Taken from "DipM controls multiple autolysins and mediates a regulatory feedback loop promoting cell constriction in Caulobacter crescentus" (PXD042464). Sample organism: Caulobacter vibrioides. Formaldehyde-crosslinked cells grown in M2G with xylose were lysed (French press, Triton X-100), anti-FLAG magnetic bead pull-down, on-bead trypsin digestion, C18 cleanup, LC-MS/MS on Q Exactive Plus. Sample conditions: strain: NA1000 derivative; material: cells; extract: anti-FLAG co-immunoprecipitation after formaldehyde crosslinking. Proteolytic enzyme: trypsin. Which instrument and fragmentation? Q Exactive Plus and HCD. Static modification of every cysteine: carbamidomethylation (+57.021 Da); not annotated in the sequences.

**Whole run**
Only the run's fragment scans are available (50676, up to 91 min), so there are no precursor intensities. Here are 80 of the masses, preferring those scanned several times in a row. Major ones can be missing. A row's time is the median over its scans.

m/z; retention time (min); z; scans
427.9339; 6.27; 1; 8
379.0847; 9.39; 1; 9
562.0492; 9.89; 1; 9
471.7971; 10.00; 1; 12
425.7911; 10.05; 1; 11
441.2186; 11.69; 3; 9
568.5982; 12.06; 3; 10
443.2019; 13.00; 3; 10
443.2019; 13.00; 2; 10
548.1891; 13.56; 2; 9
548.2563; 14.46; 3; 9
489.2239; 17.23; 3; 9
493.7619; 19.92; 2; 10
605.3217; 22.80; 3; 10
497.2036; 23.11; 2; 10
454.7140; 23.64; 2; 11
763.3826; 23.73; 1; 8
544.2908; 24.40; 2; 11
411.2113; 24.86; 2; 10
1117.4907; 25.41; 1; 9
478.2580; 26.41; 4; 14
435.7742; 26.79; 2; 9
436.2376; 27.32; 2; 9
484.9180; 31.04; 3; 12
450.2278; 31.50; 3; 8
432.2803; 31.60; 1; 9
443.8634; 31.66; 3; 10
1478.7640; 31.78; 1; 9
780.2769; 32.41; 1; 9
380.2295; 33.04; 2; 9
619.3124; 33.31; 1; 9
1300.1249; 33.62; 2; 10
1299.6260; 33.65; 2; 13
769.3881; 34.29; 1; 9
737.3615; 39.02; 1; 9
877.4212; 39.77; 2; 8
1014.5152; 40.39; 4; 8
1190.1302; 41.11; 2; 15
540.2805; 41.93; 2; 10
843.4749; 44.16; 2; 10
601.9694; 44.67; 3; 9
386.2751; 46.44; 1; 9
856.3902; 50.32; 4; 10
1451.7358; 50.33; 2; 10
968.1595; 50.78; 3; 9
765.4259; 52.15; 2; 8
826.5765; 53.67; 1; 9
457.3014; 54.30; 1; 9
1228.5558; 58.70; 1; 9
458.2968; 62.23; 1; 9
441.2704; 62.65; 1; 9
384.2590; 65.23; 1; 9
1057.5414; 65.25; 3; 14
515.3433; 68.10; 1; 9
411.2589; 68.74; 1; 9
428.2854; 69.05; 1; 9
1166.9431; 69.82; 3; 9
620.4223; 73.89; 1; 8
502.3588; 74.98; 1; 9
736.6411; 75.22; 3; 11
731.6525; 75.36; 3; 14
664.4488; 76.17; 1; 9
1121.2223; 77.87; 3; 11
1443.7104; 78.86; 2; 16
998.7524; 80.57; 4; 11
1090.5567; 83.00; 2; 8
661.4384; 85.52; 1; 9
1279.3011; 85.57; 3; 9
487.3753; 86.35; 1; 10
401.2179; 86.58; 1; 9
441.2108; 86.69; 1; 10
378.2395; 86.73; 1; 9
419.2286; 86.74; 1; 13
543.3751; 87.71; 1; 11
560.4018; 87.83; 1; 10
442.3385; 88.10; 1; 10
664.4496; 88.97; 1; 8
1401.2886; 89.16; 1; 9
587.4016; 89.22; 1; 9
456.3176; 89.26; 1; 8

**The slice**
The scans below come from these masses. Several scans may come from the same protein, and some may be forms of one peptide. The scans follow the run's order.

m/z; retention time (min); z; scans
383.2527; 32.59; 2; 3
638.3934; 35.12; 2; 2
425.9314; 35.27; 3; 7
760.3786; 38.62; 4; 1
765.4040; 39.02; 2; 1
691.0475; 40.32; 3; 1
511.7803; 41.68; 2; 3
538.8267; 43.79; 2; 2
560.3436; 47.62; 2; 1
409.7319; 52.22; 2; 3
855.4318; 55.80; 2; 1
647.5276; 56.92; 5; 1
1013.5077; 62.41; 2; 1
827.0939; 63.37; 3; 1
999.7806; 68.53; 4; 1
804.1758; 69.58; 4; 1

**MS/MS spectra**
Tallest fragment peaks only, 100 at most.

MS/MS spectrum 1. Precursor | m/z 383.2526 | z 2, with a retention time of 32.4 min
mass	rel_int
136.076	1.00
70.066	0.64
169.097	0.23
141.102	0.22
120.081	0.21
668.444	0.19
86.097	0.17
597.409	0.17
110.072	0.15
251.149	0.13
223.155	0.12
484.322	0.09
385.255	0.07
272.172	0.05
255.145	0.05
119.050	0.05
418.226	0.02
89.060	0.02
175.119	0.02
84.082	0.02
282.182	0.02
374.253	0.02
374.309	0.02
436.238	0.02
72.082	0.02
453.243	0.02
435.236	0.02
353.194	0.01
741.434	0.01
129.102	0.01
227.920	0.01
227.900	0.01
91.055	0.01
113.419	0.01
Plausible peptides:
1. PALVLPR [0.99]
Peak assignments:
70.066 → P immonium
169.097 → b(2)
141.102 → a(2)
668.444 → y(6)
86.097 → L/I immonium
597.409 → y(5)
484.322 → y(4)
385.255 → y(3)
272.172 → y(2)
255.145 → y(2)-17
175.119 → y(1)
282.182 → b(3)
72.082 → V immonium

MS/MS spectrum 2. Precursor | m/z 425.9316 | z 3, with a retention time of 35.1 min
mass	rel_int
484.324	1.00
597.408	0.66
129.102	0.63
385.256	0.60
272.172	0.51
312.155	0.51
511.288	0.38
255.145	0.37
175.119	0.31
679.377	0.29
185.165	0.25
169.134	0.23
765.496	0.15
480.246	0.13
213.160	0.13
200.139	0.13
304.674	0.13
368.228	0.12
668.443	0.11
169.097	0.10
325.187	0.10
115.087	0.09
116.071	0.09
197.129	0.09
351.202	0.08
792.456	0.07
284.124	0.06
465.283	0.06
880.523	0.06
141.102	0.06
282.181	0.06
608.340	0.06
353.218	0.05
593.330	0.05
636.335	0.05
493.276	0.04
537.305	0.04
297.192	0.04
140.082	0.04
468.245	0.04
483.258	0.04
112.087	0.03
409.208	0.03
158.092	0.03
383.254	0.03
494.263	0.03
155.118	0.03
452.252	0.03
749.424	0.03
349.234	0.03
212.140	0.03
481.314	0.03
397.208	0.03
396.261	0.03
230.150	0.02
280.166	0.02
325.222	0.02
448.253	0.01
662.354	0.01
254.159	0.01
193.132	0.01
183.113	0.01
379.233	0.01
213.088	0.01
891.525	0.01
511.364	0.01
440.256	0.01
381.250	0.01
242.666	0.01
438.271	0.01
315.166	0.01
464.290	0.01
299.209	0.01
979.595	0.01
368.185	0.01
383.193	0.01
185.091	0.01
Compared with scan 1, the neutral mass is about 510.28 Da heavier. The peaks in common include scan 1's y(1), y(2), y(3), y(4), y(5) and y(6). Shifted by that mass: scan 1's b(2) to 679.377 (b(7) here), b(3) to 792.456 (b(8) here).
Plausible peptides:
1. AKPVDPALVLPR [0.95]
Peak assignments:
484.324 → y(4)
597.408 → y(5)
385.256 → y(3)
272.172 → y(2)
312.155 → internal PVD
511.288 → b(5)
255.145 → y(2)-17
175.119 → y(1)
679.377 → b(7)
185.165 → internal LV-28
169.134 → internal PV-28
765.496 → y(7)
480.246 → internal PVDPA
213.160 → internal LV
200.139 → b(2)
304.674 → b(6)^2
368.228 → y(3)-17
668.443 → y(6)
169.097 → internal PA
197.129 → internal PV
792.456 → b(8)
284.124 → internal DPA
880.523 → y(8)
141.102 → internal PA-28
282.181 → internal PAL
608.340 → b(6)
593.330 → internal PVDPAL
493.276 → b(5)-18
297.192 → b(3)
112.087 → R-17 immonium
409.208 → internal PVDP
158.092 → y(1)-17
383.254 → y(7)^2
494.263 → b(5)-17
397.208 → internal DPAL
396.261 → b(4)
280.166 → b(3)-17
325.222 → internal KPV
662.354 → b(7)-17
254.159 → y(2)-18
193.132 → y(3)^2
183.113 → b(2)-17
379.233 → b(4)-17
213.088 → internal DP
891.525 → b(9)
381.250 → internal PALV
242.666 → y(4)^2
299.209 → y(5)^2
979.595 → y(9)
383.193 → internal VDPA
185.091 → internal DP-28

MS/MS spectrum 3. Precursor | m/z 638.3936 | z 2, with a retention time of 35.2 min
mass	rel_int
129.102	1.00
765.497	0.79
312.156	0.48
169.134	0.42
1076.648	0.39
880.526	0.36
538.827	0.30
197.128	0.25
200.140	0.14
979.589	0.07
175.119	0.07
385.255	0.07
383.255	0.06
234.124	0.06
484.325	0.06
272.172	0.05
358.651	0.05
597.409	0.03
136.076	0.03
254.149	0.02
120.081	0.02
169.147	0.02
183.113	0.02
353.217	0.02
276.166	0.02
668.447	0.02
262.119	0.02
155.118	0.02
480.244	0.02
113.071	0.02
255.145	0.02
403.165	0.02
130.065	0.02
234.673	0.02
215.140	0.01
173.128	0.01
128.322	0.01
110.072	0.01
Same neutral mass as scan 2, in a different charge state and at about the same time. The peaks in common include scan 2's y(3), y(4), y(5), y(6), y(7), y(7)^2, y(8) and y(9).
Plausible peptides:
1. AKPVDPALVLPR [0.99]
Peak assignments:
765.497 → y(7)
312.156 → internal PVD
169.134 → internal PV-28
1076.648 → y(10)
880.526 → y(8)
538.827 → y(10)^2
197.128 → internal PV
200.140 → b(2)
979.589 → y(9)
175.119 → y(1)
385.255 → y(3)
383.255 → y(7)^2
484.325 → y(4)
272.172 → y(2)
597.409 → y(5)
183.113 → b(2)-17
668.447 → y(6)
480.244 → internal PVDPA
255.145 → y(2)-17

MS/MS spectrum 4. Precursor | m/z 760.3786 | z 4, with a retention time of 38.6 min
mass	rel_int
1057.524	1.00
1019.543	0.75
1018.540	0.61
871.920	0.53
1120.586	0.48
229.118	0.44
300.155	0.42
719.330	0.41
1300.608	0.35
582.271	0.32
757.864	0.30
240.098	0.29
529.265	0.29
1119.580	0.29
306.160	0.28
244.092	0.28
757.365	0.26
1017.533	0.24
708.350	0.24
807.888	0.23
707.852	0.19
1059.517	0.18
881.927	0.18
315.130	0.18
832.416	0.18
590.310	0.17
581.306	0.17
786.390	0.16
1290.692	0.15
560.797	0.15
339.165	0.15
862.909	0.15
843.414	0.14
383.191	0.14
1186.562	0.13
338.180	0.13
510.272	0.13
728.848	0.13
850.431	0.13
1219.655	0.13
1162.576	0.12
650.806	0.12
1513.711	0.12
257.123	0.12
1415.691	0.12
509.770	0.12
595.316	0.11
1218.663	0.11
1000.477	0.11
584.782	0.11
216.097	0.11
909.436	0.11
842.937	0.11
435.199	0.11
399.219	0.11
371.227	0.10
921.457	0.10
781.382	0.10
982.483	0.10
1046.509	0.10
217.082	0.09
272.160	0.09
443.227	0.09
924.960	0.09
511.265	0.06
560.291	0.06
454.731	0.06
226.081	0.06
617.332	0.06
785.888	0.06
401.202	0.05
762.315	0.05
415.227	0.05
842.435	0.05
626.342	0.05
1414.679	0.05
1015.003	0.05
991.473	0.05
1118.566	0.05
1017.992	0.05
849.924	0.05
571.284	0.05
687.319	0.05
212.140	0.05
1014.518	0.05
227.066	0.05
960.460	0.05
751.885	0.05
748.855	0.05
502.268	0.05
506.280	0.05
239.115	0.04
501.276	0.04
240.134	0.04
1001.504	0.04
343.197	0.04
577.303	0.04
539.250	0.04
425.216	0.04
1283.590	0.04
Plausible peptides:
1. QQVKQGEQLGTVGATGGVNEPQLHFEMR [0.90]
Peak assignments:
1057.524 → y(8)
871.920 → y(16)^2
719.330 → y(5)
1300.608 → y(10)
582.271 → y(4)
757.864 → y(13)^2 M+1
240.098 → b(2)-17
529.265 → y(8)^2
306.160 → y(2)
244.092 → internal NE
757.365 → y(13)^2
807.888 → y(14)^2
315.130 → internal QGE
832.416 → y(6)
590.310 → b(11)-18^2
339.165 → b(3)-17
862.909 → y(16)-18^2
843.414 → y(15)^2
1186.562 → y(9)
338.180 → b(3)-18
728.848 → y(12)^2
650.806 → y(10)^2
1513.711 → y(13)
257.123 → b(2)
595.316 → b(5)-17
1000.477 → y(19)^2
584.782 → y(9)-18^2
216.097 → internal TGG
909.436 → b(8)-17
435.199 → y(3)
371.227 → internal LGTV
921.457 → y(17)^2
781.382 → b(7)-17
982.483 → b(20)-18^2
272.160 → internal LGT
443.227 → internal KQGE
511.265 → b(9)-18^2
454.731 → b(8)-18^2
226.081 → internal NE-18
991.473 → y(19)-18^2
960.460 → y(7)
748.855 → y(13)-17^2
239.115 → b(2)-18
1283.590 → y(10)-17

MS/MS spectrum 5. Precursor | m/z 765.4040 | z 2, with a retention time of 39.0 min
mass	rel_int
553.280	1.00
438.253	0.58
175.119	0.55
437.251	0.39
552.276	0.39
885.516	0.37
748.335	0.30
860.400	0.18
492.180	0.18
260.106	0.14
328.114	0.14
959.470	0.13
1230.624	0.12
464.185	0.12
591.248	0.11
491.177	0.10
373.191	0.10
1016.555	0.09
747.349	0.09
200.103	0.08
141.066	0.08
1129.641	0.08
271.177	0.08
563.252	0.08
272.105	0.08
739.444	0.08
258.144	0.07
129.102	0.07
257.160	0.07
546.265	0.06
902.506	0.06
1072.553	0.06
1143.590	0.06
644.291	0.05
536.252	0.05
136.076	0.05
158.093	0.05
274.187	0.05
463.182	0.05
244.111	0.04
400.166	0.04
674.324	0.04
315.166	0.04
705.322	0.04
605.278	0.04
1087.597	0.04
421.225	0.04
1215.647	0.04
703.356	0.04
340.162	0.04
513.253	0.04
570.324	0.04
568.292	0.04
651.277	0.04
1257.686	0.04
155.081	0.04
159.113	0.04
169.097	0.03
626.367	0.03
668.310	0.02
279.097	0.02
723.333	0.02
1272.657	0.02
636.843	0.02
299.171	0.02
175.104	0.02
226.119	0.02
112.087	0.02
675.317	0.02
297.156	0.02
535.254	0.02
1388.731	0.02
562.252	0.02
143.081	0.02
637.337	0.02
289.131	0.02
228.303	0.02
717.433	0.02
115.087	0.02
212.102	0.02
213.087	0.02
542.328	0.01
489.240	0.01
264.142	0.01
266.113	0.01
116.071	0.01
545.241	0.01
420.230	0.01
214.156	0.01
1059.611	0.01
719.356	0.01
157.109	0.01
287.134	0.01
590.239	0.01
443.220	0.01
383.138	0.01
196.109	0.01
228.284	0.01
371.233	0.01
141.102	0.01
Plausible peptides:
1. AAGVSALVWQGGQER at M+1 [0.90]
Peak assignments:
175.119 → y(1)
860.400 → y(7)
959.470 → y(8)
1230.624 → y(11)
200.103 → b(3)
271.177 → a(4)
546.265 → y(5)
1072.553 → y(9)
1143.590 → y(10)
158.093 → y(1)-17
674.324 → y(6)
570.324 → b(7)
299.171 → b(4)
112.087 → R-17 immonium
143.081 → b(2)
115.087 → a(2)
542.328 → a(7)
489.240 → y(4)
157.109 → y(1)-18
287.134 → y(2)-17

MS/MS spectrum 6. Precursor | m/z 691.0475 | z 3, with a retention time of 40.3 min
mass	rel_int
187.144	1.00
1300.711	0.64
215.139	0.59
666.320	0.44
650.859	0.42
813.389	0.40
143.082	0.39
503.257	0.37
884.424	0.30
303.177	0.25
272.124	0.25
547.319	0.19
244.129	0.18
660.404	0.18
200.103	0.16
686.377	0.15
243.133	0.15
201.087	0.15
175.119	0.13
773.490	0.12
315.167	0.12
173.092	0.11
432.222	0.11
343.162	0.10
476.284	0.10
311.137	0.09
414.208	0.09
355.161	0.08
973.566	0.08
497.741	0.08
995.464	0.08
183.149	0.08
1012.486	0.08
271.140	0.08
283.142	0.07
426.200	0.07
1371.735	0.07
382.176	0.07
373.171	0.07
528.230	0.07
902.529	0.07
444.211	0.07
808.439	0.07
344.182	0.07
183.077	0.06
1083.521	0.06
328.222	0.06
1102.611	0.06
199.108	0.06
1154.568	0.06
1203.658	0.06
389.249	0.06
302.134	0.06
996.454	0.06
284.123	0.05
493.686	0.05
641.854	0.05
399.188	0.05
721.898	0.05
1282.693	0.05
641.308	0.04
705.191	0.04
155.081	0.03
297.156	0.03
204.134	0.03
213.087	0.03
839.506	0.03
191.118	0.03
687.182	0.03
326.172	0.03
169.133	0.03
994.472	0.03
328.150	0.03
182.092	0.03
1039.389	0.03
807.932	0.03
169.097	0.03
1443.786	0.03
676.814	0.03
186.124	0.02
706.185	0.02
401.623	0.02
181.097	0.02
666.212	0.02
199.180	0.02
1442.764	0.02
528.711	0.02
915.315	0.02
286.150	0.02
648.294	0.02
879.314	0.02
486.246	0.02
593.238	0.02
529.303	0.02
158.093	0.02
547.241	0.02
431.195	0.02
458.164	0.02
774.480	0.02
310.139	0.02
Plausible peptides:
1. TIIETAAAPTEAEIIASGKGK [0.99]
Peak assignments:
187.144 → a(2)
1300.711 → y(13)
215.139 → b(2)
650.859 → y(13)^2
547.319 → y(6)
244.129 → internal TAA
660.404 → y(7)
686.377 → y(14)^2
773.490 → y(8)
315.167 → internal TAAA
476.284 → y(5)
973.566 → y(10)
1371.735 → y(14)
373.171 → internal ETAA
528.230 → internal PTEAE
902.529 → y(9)
344.182 → internal IET
328.222 → b(3)
1102.611 → y(11)
1203.658 → y(12)
389.249 → y(4)
302.134 → internal ETA
284.123 → internal ETA-18
641.854 → y(13)-18^2
399.188 → internal APTE
721.898 → y(15)^2
1282.693 → y(13)-18
204.134 → y(2)
326.172 → internal IET-18
328.150 → internal PTE
807.932 → y(17)^2
186.124 → y(2)-18
529.303 → y(6)-18
310.139 → internal PTE-18

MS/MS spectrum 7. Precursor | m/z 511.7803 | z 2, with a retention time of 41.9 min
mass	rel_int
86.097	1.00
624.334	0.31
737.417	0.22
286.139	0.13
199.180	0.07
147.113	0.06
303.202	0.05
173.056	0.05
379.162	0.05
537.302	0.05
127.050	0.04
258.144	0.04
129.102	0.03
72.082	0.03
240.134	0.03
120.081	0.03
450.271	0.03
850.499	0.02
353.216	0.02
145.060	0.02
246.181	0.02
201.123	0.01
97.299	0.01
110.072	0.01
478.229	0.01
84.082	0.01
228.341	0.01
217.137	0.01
Plausible peptides:
1. GDIISSFGVK [0.99]
Peak assignments:
86.097 → L/I immonium
624.334 → y(6)
737.417 → y(7)
286.139 → b(3)
147.113 → y(1)
303.202 → y(3)
173.056 → b(2)
379.162 → internal SSFG
537.302 → y(5)
258.144 → a(3)
129.102 → y(1)-18
72.082 → V immonium
120.081 → F immonium
450.271 → y(4)
850.499 → y(8)
145.060 → a(2)
246.181 → y(2)
201.123 → internal IS
84.082 → K-17 immonium

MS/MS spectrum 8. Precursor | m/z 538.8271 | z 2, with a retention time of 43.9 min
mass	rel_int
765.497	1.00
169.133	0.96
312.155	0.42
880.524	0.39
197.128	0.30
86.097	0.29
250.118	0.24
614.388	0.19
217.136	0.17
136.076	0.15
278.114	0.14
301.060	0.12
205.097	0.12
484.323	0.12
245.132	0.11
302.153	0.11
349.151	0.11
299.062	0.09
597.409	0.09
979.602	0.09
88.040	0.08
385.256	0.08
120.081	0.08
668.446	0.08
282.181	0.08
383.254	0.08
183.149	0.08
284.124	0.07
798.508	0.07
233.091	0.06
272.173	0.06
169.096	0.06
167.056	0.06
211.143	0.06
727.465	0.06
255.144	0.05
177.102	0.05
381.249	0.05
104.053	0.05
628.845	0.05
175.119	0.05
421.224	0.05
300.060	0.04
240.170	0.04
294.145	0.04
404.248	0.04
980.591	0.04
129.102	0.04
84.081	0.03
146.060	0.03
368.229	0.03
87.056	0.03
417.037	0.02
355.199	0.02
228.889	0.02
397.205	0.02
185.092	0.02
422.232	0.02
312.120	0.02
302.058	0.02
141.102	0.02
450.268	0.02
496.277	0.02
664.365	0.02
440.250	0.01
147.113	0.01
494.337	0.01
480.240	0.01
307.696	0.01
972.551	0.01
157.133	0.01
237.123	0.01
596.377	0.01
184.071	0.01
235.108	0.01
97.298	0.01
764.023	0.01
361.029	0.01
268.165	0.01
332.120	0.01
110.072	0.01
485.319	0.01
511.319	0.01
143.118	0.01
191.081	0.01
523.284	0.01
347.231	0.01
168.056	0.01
Relative to scan 3, this peptide measures about 199.13 Da lighter. Recurring here: scan 3's y(3), y(4), y(5), y(6), y(7), y(7)^2, y(8) and y(9).
Plausible peptides:
1. PVDPALVLPR [0.99]
Peak assignments:
765.497 → y(7)
169.133 → a(2)
312.155 → b(3)
880.524 → y(8)
197.128 → b(2)
86.097 → L/I immonium
484.323 → y(4)
597.409 → y(5)
979.602 → y(9)
88.040 → D immonium
385.256 → y(3)
668.446 → y(6)
282.181 → internal PAL
383.254 → y(7)^2
183.149 → internal LP-28
284.124 → internal DPA
272.173 → y(2)
169.096 → internal PA
211.143 → internal LP
255.144 → y(2)-17
381.249 → internal PALV
175.119 → y(1)
294.145 → b(3)-18
368.229 → y(3)-17
397.205 → internal DPAL
141.102 → internal PA-28
494.337 → internal PALVL
480.240 → b(5)

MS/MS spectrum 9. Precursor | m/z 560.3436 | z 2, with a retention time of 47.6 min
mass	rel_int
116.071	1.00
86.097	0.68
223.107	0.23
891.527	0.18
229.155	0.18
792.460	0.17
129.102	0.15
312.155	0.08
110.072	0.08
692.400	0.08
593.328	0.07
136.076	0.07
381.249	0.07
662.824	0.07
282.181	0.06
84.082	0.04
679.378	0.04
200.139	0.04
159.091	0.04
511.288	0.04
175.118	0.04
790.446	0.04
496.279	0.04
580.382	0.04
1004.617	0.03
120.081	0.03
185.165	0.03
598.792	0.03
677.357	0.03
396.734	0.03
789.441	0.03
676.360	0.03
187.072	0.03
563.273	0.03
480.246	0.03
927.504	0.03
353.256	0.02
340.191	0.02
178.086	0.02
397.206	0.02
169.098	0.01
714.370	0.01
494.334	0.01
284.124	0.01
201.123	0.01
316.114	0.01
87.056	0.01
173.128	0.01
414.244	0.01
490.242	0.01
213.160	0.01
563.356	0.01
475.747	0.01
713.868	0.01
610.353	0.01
Compared with scan 3, this peptide measures about 156.10 Da lighter. Shared peaks include scan 3's b(2). Moved by the same mass: that scan's y(2) to 116.071 (y(1) here), y(3) to 229.155 (y(2) here).
Plausible peptides:
1. AKPVDPALVLP [0.99]
Peak assignments:
116.071 → y(1)
86.097 → L/I immonium
891.527 → b(9)
229.155 → y(2)
792.460 → b(8)
312.155 → internal PVD
593.328 → internal PVDPAL
381.249 → internal PALV
282.181 → internal PAL
84.082 → K-17 immonium
679.378 → b(7)
200.139 → b(2)
511.288 → b(5)
1004.617 → b(10)
185.165 → internal LV-28
396.734 → b(8)^2
480.246 → internal PVDPA
340.191 → b(7)^2
397.206 → internal DPAL
169.098 → internal PA
494.334 → internal PALVL
284.124 → internal DPA
213.160 → internal LV

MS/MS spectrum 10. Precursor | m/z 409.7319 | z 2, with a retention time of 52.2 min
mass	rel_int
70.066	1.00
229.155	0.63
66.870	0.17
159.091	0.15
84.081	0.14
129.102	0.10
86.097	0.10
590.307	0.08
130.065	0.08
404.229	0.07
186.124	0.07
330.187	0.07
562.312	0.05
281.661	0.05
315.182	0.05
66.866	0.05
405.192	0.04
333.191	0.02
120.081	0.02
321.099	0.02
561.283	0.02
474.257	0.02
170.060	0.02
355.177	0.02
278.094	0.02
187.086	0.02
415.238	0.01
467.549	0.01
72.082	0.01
Plausible peptides:
1. GKFAWPL [0.85]
2. something unlisted [0.15]
Peak assignments:
70.066 → P immonium
229.155 → y(2)
159.091 → W immonium
84.081 → K-17 immonium
86.097 → L/I immonium
590.307 → b(5)
404.229 → b(4)
186.124 → b(2)
562.312 → a(5)
315.182 → b(3)-18
405.192 → internal FAW
333.191 → b(3)
120.081 → F immonium
355.177 → internal AWP
415.238 → y(3)

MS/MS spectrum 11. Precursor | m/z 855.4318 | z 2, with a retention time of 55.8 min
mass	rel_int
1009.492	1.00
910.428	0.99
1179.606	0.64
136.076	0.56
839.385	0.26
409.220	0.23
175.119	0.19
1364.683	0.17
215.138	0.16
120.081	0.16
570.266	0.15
Plausible peptides:
1. LTMGGAGLVASIDDYAR [0.99]
Peak assignments:
1009.492 → y(9)
910.428 → y(8)
1179.606 → y(11)
136.076 → Y immonium
839.385 → y(7)
409.220 → y(3)
175.119 → y(1)
1364.683 → y(14)
215.138 → b(2)
570.266 → b(7)-18

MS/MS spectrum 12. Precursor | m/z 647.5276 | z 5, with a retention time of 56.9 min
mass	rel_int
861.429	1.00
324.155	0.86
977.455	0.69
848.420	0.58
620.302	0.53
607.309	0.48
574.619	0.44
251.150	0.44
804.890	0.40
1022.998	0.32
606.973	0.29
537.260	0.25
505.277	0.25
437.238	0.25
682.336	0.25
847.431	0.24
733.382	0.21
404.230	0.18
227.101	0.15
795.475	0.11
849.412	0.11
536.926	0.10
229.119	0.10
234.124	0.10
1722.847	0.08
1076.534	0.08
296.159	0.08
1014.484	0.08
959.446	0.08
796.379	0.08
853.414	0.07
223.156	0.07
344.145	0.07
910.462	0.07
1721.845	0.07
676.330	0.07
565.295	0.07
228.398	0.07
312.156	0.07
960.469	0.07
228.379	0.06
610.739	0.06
Plausible peptides:
1. LHSNYFRPGGVHQDLPPELVEDIDTWAK [0.90]
Peak assignments:
861.429 → b(15)^2
324.155 → internal PPE
977.455 → y(8)
848.420 → y(7)
620.302 → y(5)
607.309 → b(16)^3 M+1
574.619 → b(15)^3
251.150 → b(2)
804.890 → b(14)^2
1022.998 → b(18)^2
606.973 → b(16)^3
505.277 → y(4)
437.238 → internal LPPE
682.336 → b(18)^3
733.382 → y(6)
404.230 → y(3)
227.101 → internal PE
536.926 → b(14)^3
229.119 → internal DL
1722.847 → y(15)-18
1076.534 → y(9)
1014.484 → b(18)-17^2
959.446 → y(8)-18
796.379 → b(14)-17^2
223.156 → a(2)
344.145 → internal VED
910.462 → b(24)^3
1721.845 → b(15)

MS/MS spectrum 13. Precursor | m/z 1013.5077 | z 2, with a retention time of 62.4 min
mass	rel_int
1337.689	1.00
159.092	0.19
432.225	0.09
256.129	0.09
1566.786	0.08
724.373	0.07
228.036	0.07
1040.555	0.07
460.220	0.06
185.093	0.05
Plausible peptides:
1. TTAWTQPEAAFAGLAATYR [0.60]
2. something unlisted [0.40]
Peak assignments:
1337.689 → y(13)
159.092 → W immonium
432.225 → a(4)
256.129 → b(3)-18
1566.786 → y(15)
724.373 → y(14)-18^2
1040.555 → y(10)
460.220 → b(4)
185.093 → b(2)-18

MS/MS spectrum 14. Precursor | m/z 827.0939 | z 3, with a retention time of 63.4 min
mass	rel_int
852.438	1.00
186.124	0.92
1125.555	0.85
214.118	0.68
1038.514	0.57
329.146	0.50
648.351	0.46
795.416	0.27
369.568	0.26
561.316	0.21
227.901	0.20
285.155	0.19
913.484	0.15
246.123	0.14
Plausible peptides:
1. NVDIGVVSKEEAISWGFSGVMVR [0.90]
Peak assignments:
852.438 → y(8)
186.124 → a(2)
1125.555 → y(10)
214.118 → b(2)
1038.514 → y(9)
329.146 → b(3)
648.351 → y(6)
795.416 → y(7)
561.316 → y(5)

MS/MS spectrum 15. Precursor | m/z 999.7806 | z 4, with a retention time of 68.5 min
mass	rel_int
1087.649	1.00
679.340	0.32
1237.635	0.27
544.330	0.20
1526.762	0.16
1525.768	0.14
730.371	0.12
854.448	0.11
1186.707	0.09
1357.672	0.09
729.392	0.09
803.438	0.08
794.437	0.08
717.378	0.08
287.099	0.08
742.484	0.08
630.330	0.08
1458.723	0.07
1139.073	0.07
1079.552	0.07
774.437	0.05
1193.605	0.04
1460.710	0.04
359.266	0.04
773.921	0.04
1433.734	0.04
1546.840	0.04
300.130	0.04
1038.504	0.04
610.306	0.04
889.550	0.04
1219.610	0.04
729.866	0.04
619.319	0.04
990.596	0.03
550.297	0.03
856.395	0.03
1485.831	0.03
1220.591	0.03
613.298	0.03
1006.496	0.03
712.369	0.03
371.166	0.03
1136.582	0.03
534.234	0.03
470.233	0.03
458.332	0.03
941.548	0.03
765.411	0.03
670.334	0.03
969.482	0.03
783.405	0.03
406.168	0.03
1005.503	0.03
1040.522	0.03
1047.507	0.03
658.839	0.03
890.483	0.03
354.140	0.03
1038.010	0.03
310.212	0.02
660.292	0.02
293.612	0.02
Plausible peptides:
1. NDGLNIRAPQGTPVLSSADGEIAYAGNQVPTFGNLVLVK [0.90]
Peak assignments:
1087.649 → y(10)
1237.635 → b(12)
544.330 → y(10)^2
854.448 → b(8)
1186.707 → y(11)
717.378 → b(14)^2
287.099 → b(3)
742.484 → y(7)
1139.073 → b(23)^2
1079.552 → b(10)
359.266 → y(3)
773.921 → b(15)^2
1433.734 → b(14)
1546.840 → b(15)
300.130 → internal GNQ
1038.504 → b(21)-17^2
610.306 → b(12)-18^2
889.550 → y(8)
1219.610 → b(12)-18
619.319 → b(12)^2
990.596 → y(9)
1485.831 → y(14)
1220.591 → b(24)^2
371.166 → internal AGNQ
1136.582 → b(11)
458.332 → y(4)
765.411 → b(7)-18
783.405 → b(7)
658.839 → b(13)-18^2
1038.010 → b(21)-18^2
310.212 → internal PVL

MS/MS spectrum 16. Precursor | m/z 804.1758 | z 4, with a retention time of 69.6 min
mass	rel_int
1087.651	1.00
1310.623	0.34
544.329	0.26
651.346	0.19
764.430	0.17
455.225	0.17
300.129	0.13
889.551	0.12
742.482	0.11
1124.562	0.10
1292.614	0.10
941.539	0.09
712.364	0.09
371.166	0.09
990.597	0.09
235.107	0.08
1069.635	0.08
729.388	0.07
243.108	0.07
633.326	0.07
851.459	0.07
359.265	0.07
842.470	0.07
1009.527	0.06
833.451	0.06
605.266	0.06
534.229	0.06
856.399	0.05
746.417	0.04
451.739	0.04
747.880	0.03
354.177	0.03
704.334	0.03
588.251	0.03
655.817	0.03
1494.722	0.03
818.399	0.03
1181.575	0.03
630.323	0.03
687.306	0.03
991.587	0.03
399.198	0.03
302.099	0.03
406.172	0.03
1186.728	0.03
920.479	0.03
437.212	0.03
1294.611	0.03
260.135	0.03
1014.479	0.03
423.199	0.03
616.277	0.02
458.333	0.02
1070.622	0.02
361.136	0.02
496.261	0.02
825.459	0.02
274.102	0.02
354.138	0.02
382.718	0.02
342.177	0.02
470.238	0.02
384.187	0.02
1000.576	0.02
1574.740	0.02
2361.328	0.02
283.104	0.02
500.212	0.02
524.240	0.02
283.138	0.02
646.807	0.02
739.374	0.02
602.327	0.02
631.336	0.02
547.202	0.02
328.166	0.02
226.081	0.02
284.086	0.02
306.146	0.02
Relative to scan 15, this peptide measures about 782.42 Da lighter. Recurring here: scan 15's y(3), y(4), y(7), y(8), y(9), y(10), y(10)^2 and y(11). Moved by the same mass: scan 15's b(12) to 455.225 (b(5) here), b(15) to 764.430 (b(8) here).
Plausible peptides:
1. APQGTPVLSSADGEIAYAGNQVPTFGNLVLVK [0.98]
Peak assignments:
1087.651 → y(10)
1310.623 → b(14)
544.329 → y(10)^2
651.346 → b(7)
764.430 → b(8)
455.225 → b(5)
300.129 → internal GNQ
889.551 → y(8)
742.482 → y(7)
1124.562 → b(12)
1292.614 → b(14)-18
371.166 → internal AGNQ
990.597 → y(9)
235.107 → internal AY
1069.635 → y(10)-18
243.108 → internal NQ
851.459 → b(9)
359.265 → y(3)
1009.527 → b(11)
833.451 → b(9)-18
746.417 → b(8)-18
354.177 → b(4)
1181.575 → b(13)
630.323 → internal PTFGNL
399.198 → internal GNQV
302.099 → internal DGE
406.172 → internal YAGN
1186.728 → y(11)
920.479 → b(10)-18
437.212 → b(5)-18
458.333 → y(4)
1070.622 → y(10)-17
361.136 → internal SSAD
274.102 → internal SAD
342.177 → internal NQV
384.187 → internal PQGT
283.138 → internal PQG
284.086 → internal DGE-18
306.146 → internal AYA

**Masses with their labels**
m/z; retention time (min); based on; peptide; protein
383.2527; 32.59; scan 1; PALVLPR; dipM
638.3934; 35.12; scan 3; AKPVDPALVLPR; dipM
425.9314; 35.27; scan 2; AKPVDPALVLPR; dipM
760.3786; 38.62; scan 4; QQVKQGEQLGTVGATGGVNEPQLHFEMR; dipM
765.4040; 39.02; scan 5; AAGVSALVWQGGQER at M+1; Beta-lactamase family protein (A0A0H3CD04)
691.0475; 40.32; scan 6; TIIETAAAPTEAEIIASGKGK; dipM
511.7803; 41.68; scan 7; GDIISSFGVK; dipM
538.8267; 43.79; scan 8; PVDPALVLPR; dipM
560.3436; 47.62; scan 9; AKPVDPALVLP; dipM
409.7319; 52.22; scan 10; GKFAWPL; dipM
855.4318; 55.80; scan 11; LTMGGAGLVASIDDYAR; Beta-lactamase family protein (A0A0H3CD04)
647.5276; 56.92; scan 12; LHSNYFRPGGVHQDLPPELVEDIDTWAK; nuoD
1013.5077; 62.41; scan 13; TTAWTQPEAAFAGLAATYR (uncertain); Beta-lactamase family protein (A0A0H3CD04), if the peptide is right
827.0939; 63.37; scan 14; NVDIGVVSKEEAISWGFSGVMVR; nuoD
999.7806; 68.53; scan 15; NDGLNIRAPQGTPVLSSADGEIAYAGNQVPTFGNLVLVK; dipM
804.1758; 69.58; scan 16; APQGTPVLSSADGEIAYAGNQVPTFGNLVLVK; dipM

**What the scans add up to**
- Scans 1, 2, 3, 4, 6, 7, 8, 9, 10, 15 and 16: 10 peptides of Cell division protein DipM (dipM, A0A0H3C9Q9). These scans cover residues 461-486, 488-497, 503-541, 562-589 and 598-609 of its 609 residues.
- Scans 5 and 11: 2 peptides of Beta-lactamase family protein (CCNA_03743, A0A0H3CD04). These scans cover residues 110-124 and 339-355 of its 479 residues. Scan 13 may belong here too.
- Scans 12 and 14: 2 peptides of NADH-quinone oxidoreductase subunit D (nuoD, Q9A6X4). These scans cover residues 155-182 and 205-227 of its 398 residues.